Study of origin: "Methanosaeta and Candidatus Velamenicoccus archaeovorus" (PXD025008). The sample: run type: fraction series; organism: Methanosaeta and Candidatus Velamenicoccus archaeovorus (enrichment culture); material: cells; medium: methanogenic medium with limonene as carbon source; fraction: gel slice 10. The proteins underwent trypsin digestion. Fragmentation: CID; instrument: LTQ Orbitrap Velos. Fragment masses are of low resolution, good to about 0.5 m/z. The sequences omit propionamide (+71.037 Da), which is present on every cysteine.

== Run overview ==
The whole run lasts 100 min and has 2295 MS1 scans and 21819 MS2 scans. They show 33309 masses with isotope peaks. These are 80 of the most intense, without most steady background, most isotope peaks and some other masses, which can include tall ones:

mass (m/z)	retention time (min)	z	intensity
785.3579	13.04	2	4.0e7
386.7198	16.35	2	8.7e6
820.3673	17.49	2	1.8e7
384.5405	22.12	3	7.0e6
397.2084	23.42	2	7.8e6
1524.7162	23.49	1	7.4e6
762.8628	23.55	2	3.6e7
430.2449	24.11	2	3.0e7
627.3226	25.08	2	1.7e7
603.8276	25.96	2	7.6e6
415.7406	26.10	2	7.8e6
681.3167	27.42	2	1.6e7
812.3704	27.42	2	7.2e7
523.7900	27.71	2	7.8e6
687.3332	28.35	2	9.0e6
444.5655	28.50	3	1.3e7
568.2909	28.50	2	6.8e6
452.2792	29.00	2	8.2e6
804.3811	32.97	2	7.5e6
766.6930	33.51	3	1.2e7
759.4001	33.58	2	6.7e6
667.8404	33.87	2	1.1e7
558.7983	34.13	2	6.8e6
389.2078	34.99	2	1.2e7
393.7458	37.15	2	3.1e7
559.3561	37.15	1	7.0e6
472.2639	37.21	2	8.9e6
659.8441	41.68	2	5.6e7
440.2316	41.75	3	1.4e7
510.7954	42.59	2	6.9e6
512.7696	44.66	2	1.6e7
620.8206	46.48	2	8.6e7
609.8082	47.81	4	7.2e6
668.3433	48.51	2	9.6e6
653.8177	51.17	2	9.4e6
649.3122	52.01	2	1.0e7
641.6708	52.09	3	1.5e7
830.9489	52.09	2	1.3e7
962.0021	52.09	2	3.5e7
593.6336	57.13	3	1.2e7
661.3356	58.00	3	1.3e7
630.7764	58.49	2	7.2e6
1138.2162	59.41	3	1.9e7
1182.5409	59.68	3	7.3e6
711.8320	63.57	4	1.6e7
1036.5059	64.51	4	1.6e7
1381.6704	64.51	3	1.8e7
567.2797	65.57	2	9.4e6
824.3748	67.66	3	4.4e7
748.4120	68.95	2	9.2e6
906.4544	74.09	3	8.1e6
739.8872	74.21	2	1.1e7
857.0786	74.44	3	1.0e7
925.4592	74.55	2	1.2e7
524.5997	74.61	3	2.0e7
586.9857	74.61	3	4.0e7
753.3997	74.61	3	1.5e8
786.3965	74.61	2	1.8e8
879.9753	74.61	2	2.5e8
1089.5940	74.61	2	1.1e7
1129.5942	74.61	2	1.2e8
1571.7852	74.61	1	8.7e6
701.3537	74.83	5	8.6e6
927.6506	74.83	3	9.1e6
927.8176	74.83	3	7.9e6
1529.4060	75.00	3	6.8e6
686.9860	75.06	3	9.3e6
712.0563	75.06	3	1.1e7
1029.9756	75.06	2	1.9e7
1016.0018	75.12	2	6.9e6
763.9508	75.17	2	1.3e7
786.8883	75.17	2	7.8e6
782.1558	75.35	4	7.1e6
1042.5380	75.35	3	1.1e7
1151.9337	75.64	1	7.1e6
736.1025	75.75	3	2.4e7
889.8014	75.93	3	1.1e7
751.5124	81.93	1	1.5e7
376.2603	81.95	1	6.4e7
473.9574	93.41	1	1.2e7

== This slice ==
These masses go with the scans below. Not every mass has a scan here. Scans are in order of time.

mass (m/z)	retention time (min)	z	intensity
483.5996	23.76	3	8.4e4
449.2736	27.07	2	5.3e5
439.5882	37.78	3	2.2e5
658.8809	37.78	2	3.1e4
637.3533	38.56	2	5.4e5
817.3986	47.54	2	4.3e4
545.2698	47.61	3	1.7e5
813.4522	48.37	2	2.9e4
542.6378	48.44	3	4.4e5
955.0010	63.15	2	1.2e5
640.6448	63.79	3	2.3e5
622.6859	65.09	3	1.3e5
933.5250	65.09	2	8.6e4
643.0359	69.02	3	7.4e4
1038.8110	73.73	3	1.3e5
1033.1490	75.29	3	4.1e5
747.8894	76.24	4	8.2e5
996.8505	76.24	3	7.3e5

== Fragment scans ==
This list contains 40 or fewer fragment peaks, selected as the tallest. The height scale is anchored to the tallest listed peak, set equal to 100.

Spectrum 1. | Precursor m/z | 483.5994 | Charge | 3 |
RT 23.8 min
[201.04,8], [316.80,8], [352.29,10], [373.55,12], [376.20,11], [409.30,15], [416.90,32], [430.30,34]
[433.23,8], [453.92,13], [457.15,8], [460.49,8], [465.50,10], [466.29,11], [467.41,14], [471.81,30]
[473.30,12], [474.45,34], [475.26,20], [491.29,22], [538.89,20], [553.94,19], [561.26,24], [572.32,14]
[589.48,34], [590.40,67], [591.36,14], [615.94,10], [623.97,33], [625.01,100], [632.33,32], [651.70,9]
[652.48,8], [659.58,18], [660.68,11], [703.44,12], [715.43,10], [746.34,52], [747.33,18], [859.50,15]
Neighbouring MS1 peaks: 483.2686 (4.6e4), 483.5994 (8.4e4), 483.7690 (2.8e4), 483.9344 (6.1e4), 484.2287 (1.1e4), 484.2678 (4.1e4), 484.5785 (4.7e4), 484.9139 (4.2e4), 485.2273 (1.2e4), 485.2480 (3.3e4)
Peptide: RFEAGANLVDKTK (0.99)
Matched peaks: y5 590.40, b7 746.34, b8^2 430.30, b6 632.33, b5 561.26, y4 491.29, b7 M+1 747.33, b8 859.50, y7^2 409.30, y5 M+1 591.36, y5-H2O 572.32, y6 703.44, y9^2 or y4-H2O 473.30, b7^2 373.55, y3 376.20, y6^2 352.29, b6^2 316.80, b3 433.23

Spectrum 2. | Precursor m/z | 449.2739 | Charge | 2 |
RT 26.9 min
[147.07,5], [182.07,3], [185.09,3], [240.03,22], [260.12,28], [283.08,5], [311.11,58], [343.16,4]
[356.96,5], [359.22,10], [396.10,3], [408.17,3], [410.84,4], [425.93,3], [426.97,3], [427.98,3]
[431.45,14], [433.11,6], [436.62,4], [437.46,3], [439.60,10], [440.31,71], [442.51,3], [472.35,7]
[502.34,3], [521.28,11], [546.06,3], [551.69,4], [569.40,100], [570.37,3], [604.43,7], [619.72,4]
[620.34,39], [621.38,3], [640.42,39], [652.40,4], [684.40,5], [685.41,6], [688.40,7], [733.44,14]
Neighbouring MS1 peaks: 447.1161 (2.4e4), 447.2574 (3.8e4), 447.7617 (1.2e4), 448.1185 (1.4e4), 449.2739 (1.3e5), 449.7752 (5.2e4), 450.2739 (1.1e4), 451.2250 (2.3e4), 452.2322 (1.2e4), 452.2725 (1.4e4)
Peptide: EQAPLVIK (0.99)
Matched peaks: y5 569.40, precursor-H2O^2 440.31, b3-H2O 311.11, y6 640.42, b6-H2O 620.34, y2 260.12, b2-H2O 240.03, b7-H2O 733.44, b5-H2O 521.28, y3 359.22, y4 472.35, y1 147.07, b4-H2O 408.17, y5 M+1 570.37

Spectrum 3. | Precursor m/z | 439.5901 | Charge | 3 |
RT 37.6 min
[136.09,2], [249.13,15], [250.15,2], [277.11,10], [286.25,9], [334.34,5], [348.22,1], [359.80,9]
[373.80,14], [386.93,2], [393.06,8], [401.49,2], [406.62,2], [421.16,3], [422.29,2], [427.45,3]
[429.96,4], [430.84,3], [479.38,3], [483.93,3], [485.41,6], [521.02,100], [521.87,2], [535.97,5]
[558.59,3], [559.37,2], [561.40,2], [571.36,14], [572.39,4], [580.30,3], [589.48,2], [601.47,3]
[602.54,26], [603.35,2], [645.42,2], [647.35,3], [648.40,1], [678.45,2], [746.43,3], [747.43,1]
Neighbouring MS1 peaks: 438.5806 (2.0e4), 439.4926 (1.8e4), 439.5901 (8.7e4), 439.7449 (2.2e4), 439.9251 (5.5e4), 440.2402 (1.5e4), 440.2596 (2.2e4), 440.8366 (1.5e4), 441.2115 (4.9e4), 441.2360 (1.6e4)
Peptide: IYAVPKEDIIR (0.99)
Matched peaks: y9^2 521.02, y10^2 602.54, a2 249.13, b2 277.11, b7-NH3^2 393.06, y8^2 485.41, y5 645.42, imm(Y) 136.09

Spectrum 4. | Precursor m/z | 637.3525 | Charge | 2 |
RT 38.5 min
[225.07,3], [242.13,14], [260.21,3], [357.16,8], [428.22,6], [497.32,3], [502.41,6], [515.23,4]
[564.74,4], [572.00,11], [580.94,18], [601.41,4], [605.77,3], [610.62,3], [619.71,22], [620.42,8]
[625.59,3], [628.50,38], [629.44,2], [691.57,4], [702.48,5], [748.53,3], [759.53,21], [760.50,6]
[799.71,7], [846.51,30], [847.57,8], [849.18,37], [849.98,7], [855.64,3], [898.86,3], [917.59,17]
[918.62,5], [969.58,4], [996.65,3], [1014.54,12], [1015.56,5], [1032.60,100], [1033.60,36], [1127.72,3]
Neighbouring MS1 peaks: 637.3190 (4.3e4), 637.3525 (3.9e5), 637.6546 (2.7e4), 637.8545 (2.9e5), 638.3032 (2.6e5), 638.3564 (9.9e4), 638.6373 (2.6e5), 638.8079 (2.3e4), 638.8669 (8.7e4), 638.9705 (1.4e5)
Peptide: IQDASGTVEILK (0.99)
Matched peaks: y10 1032.60, precursor-H2O^2 628.50, y10 M+1 1033.60, y8 846.51, y7 759.53, y11^2 580.94, y9 917.59, b2 242.13, b10 1014.54, y11-H2O^2 572.00, y8 M+1 847.57, b3 357.16, b4 428.22, y7 M+1 760.50, y4 502.41, y9 M+1 918.62, y6 702.48, y5 601.41, b5 515.23, b11 1127.72, b2-NH3 225.07, b5-H2O 497.32, b10-H2O 996.65, y2 260.21

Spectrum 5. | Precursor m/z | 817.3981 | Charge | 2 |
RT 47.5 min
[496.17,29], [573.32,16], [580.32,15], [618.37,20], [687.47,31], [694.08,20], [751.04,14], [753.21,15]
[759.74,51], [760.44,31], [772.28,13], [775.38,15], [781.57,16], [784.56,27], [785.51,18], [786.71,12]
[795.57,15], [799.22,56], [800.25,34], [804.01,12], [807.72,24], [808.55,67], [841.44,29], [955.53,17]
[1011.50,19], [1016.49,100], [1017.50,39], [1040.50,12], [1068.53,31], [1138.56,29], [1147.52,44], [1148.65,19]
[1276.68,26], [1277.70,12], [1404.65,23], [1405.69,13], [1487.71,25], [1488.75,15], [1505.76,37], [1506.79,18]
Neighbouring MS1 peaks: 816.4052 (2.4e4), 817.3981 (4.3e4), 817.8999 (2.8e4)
Peptide: KTQEMPFYIYADK (0.99)
Matched peaks: y8 1016.49, precursor-H2O^2 808.55, y9 1147.52, y8 M+1 1017.50, y12 1505.76, b9 1138.56, y4 496.17, y10 1276.68, b12 1487.71, y11 1404.65, b5 618.37, y9 M+1 1148.65, y12 M+1 1506.79, b12 M+1 1488.75, y6 772.28, y11 M+1 1405.69, y10 M+1 1277.70

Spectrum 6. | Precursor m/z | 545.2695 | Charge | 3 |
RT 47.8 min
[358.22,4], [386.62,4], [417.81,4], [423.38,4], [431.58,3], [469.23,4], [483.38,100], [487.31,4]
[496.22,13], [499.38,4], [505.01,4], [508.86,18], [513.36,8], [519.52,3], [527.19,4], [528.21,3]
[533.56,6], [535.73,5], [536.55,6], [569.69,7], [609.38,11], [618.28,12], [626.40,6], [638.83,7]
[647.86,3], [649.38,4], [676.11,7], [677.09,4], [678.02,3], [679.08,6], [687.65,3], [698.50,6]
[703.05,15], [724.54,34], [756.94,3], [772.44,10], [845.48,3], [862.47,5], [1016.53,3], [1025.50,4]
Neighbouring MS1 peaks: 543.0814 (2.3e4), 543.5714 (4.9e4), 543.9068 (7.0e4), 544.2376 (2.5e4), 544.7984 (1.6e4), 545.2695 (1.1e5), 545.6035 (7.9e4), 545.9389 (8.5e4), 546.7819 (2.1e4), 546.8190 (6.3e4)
The same neutral mass as scan 5, at another charge and at about the same time. Recurring here: that scan's b5, y4, y6 and y8.
Peptide: KTQEMPFYIYADK (0.99)
Matched peaks: y8^2 508.86, y11^2 703.05, y4 496.22, b5 618.28, y5 609.38, y6 772.44, b8^2 513.36, y10^2 638.83, b7 862.47, b4 487.31, b8 1025.50, b7-NH3 845.48, y8 1016.53

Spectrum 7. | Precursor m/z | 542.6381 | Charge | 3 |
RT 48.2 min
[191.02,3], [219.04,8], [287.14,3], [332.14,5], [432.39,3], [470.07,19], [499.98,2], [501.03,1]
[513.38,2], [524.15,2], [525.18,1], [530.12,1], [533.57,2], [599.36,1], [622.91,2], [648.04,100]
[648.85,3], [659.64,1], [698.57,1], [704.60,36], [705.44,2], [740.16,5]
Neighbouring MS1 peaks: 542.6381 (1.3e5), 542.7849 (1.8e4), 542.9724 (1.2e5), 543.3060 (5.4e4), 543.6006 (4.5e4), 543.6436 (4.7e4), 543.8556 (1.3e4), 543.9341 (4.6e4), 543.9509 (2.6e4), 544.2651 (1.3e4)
Peptide: FALPDGRQDIPVVAK (0.99)
Matched peaks: y12^2 648.04, y13^2 704.60, y13^3 470.07, b2 219.04, b3 332.14, a2 191.02, y12^3 432.39

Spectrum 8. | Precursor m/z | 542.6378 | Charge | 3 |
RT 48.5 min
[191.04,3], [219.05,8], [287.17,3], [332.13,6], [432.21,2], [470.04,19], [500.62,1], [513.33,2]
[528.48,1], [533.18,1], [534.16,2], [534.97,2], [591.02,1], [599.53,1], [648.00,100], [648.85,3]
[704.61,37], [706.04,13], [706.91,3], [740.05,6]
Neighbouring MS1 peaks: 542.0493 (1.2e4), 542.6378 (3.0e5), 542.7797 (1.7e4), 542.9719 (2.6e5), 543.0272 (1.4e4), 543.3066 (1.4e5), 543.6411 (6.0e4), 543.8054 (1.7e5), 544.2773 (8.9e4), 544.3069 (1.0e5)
The same precursor as scan 7 and at about the same time. Recurring here: that scan's b2, b3, y12^2, y12^3, y13^2 and y13^3.
Peptide: FALPDGRQDIPVVAK (0.99)
Matched peaks: y12^2 648.00, y13^2 704.61, y13^3 470.04, b2 219.05, b3 332.13, y14^2 740.05, a2 191.04, y12^3 432.21

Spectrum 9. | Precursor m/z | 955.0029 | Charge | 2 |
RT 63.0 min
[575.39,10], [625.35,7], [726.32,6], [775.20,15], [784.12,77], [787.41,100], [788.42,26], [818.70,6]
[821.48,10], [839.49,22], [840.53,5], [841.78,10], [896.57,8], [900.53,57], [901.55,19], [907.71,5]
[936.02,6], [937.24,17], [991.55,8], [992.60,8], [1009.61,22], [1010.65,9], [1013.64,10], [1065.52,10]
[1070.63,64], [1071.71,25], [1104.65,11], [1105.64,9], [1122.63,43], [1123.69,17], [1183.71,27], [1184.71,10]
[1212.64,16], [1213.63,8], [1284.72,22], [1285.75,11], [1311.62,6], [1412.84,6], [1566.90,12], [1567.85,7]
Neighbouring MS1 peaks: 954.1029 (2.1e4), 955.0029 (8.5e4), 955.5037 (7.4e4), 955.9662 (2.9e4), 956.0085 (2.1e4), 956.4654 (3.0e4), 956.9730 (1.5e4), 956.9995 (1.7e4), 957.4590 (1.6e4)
Peptide: AGVDPNATLGLLPDAEIDK (0.99)
Matched peaks: y7 787.41, y15^2 784.12, y10 1070.63, y8 900.53, b12 1122.63, y11 1183.71, y7 M+1 788.42, y10 M+1 1071.71, b11 1009.61, y12 1284.72, b9 839.49, y8 M+1 901.55, b12 M+1 1123.69, y15-H2O^2 775.20, y15 1566.90, b12-H2O 1104.65, y12 M+1 1285.75, y11 M+1 1184.71, b9-H2O 821.48, y9 1013.64, y16^2 841.78, y5 575.39, b11 M+1 1010.65, b10 896.57, b11-NH3 992.60, b11-H2O 991.55, y15 M+1 1567.85, b7 625.35, b8 726.32, b9 M+1 840.53

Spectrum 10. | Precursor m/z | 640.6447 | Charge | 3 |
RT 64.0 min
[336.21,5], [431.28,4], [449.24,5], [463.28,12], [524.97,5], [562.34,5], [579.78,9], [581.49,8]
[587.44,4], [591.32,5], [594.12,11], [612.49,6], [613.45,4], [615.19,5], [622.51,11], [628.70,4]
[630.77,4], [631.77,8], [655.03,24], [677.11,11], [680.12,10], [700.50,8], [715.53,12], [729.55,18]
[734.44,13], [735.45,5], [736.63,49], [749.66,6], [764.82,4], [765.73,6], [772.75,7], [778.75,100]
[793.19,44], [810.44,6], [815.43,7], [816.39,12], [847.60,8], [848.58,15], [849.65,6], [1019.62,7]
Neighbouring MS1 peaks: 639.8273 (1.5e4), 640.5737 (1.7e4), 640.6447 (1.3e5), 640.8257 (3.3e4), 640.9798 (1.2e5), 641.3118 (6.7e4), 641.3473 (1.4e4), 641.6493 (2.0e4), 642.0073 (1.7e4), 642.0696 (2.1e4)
Peptide: DGYLYFLDKAGDVACAK (0.99)
Matched peaks: y13^2 736.63, y14^2 793.19, y12^2 655.03, b13^2 729.55, y7 734.44, y4 463.28, b11^2 622.51, y6 677.11, b10^2 594.12, b12^2 680.12, y11^2 581.49, b5 612.49, y10^2 524.97, b3 336.21, y5 562.34, b4 449.24, y7 M+1 735.45, b14^2 764.82

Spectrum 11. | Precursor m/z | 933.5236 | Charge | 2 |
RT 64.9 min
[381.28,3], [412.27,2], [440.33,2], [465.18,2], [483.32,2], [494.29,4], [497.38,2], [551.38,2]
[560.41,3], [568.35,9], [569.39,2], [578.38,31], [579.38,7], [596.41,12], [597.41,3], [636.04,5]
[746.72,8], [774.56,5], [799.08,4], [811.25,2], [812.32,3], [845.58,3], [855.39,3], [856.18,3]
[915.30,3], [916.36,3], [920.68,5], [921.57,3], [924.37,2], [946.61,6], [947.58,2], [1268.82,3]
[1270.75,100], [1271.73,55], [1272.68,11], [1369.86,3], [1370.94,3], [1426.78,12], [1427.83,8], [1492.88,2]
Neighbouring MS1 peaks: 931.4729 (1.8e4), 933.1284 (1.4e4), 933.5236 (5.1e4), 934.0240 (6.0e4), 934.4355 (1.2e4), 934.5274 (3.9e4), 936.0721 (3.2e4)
Peptide: GVLGIGVPQVTATIDAAGAR (0.99)
Matched peaks: y13 1270.75, y13 M+1 1271.73, b7-H2O or y12-H2O^2 578.38, y15 1426.78, b7 596.41, a7 568.35, y15 M+1 1427.83, y10 946.61, y8 774.56, y13^2 636.04, b10 920.68, y17^2 799.08, y6 560.41, y14 1369.86, b10 M+1 921.57, b7 M+1 597.41, y9 845.58, y14 M+1 1370.94, y10 M+1 947.58, b6 497.38, b5 440.33, b16 1492.88

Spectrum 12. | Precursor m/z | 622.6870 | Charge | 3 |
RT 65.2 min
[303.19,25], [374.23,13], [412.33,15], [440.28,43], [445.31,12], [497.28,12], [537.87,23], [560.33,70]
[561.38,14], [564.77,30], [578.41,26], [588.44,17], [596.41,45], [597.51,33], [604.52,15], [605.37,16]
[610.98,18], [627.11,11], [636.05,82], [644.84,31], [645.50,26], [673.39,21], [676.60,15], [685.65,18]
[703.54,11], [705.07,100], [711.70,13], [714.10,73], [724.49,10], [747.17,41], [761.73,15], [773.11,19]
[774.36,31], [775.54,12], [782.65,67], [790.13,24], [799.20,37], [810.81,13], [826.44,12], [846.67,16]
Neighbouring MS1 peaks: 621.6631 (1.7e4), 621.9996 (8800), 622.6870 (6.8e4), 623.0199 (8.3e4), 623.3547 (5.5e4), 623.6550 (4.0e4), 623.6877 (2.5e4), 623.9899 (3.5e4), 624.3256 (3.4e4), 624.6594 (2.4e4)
The same neutral mass as scan 11, in a different charge state and at about the same time. Recurring here: that scan's b5, b6, b7, y6, y8, y13^2 and y17^2.
Peptide: GVLGIGVPQVTATIDAAGAR (0.99)
Matched peaks: y13^2 636.05, y15^2 714.10, y6 560.33, b17^2 782.65, b7 596.41, b5 440.28, b16^2 747.17, y17^2 799.20, y8 774.36, b7-H2O or y12-H2O^2 578.41, y3 303.19, y17-H2O^2 790.13, b12-H2O^2 537.87, y7 673.39, y14^2 685.65, b13-H2O^2 588.44, b19^2 or y18-H2O^2 846.67, a5 412.33, y6 M+1 561.38, b15^2 711.70, y4 374.23, b6 497.28, y8 M+1 775.54, y5 445.31

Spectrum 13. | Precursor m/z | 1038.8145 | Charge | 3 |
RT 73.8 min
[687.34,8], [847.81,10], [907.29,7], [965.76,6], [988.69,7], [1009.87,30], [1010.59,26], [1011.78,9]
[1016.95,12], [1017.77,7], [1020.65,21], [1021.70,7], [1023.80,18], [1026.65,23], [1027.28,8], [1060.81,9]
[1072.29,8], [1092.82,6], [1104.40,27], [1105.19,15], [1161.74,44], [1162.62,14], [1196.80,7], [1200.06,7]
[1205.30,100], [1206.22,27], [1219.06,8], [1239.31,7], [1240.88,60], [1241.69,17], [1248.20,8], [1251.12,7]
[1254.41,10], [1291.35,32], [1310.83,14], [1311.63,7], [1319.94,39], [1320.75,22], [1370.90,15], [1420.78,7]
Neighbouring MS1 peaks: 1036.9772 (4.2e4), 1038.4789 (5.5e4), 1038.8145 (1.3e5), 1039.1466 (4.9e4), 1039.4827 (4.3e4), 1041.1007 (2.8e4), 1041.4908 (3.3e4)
Peptide: SGDDTGTASDSTPIDALRVDM(ox)TVTAYYFK via the M+1 peak (0.90)
Matched peaks: y21^2 1205.30, y22^2 1240.88, y20^2 or b23^2 1161.74, y24^2 1319.94, y23^2 1291.35, y28^3 or y17^2 1009.87, y19^2 1104.40, y24-H2O^2 1310.83, y10 1254.41, y14^2 847.81, y18^2 1060.81, b8-H2O 687.34, b15 1420.78, b10 907.29

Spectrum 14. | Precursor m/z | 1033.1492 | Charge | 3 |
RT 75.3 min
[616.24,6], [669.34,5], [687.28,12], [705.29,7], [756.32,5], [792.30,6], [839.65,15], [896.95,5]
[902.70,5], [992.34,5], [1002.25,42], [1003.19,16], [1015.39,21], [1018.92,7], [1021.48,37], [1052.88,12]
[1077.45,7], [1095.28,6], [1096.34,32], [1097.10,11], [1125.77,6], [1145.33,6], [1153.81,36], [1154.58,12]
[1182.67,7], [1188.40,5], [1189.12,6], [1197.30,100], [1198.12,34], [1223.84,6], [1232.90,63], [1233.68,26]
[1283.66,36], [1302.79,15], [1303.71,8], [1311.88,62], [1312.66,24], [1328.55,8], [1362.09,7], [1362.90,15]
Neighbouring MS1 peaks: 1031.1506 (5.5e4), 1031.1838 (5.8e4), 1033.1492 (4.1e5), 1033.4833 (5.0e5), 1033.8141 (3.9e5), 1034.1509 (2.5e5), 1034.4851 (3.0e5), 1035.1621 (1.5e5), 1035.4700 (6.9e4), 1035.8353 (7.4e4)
Peptide: SGDDTGTASDSTPIDALRVDMTVTAYYFK (0.90)
Matched peaks: y21^2 1197.30, y22^2 1232.90, y24^2 1311.88, y17^2 1002.25, y20^2 or b23^2 1153.81, y19^2 1096.34, y24-H2O^2 1302.79, y14^2 839.65, b8-H2O 687.28, y18^2 1052.88, b8 705.29, b12-H2O 1077.45, y25^2 1362.09, b7-H2O 616.24, y8 992.34, y15^2 896.95, y11^2 669.34

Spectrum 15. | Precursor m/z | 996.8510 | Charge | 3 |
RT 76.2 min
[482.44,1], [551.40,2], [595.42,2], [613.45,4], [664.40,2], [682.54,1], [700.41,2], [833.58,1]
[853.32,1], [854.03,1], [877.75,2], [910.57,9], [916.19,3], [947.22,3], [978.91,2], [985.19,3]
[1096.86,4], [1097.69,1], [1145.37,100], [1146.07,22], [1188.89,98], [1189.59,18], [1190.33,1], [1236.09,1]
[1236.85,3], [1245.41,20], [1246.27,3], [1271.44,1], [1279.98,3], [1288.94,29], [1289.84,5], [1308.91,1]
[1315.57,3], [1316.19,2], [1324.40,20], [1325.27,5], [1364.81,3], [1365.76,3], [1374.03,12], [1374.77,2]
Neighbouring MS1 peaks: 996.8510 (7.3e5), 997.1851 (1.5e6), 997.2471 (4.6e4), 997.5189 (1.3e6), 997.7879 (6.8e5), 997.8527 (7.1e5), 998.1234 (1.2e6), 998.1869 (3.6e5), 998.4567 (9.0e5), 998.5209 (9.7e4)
Peptide: IEVASLSPWLAQTVADMLTEGFQEKPK (0.90)
Matched peaks: y20^2 1145.37, y21^2 1188.89, y23^2 1288.94, y24^2 1324.40, y22^2 1245.41, y25^2 1374.03, y25-H2O^3 or y25-NH3^3 910.57, b6 613.45, y17^2 947.22, y25^3 916.19

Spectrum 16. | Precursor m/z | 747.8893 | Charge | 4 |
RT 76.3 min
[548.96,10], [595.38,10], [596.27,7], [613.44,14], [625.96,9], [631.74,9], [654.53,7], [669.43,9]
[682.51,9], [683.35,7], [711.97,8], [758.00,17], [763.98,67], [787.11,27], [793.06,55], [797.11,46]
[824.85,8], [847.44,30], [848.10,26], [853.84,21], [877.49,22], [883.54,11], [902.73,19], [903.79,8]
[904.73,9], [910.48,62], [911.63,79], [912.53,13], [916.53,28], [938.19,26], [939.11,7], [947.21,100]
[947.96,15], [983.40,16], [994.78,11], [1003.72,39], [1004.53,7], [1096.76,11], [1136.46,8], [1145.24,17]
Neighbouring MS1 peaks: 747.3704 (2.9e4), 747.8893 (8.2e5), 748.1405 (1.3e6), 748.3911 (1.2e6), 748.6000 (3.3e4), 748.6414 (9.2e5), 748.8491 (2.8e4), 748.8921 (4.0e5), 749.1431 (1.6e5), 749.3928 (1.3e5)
Same neutral mass as scan 15, at another charge and at about the same time. Recurring here: scan 15's b6, y17^2 and y20^2.
Peptide: IEVASLSPWLAQTVADMLTEGFQEKPK (0.90)
Matched peaks: y17^2 947.21, y16^2 911.63, y20^3 763.98, y21^3 793.06, y14^2 797.11, y18^2 1003.72, y15^2 847.44, y20^2 1145.24, b9 983.40, b6 613.44, y19^2 or b10 1096.76, b6-H2O 595.38, y17^3 631.74, y12^2 711.97, y11^2 654.53

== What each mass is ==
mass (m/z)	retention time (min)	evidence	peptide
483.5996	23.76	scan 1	RFEAGANLVDKTK
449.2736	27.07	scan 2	EQAPLVIK
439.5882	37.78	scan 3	IYAVPKEDIIR
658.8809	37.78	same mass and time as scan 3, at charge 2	IYAVPKEDIIR
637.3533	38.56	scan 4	IQDASGTVEILK
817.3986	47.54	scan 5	KTQEMPFYIYADK
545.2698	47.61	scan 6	KTQEMPFYIYADK
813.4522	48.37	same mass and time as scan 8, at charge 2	FALPDGRQDIPVVAK
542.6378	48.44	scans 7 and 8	FALPDGRQDIPVVAK
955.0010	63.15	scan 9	AGVDPNATLGLLPDAEIDK
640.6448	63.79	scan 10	DGYLYFLDKAGDVACAK
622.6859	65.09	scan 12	GVLGIGVPQVTATIDAAGAR
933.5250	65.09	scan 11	GVLGIGVPQVTATIDAAGAR
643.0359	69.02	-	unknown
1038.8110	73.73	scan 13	SGDDTGTASDSTPIDALRVDM(ox)TVTAYYFK via the M+1 peak
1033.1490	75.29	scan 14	SGDDTGTASDSTPIDALRVDMTVTAYYFK
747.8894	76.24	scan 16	IEVASLSPWLAQTVADMLTEGFQEKPK
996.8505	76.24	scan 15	IEVASLSPWLAQTVADMLTEGFQEKPK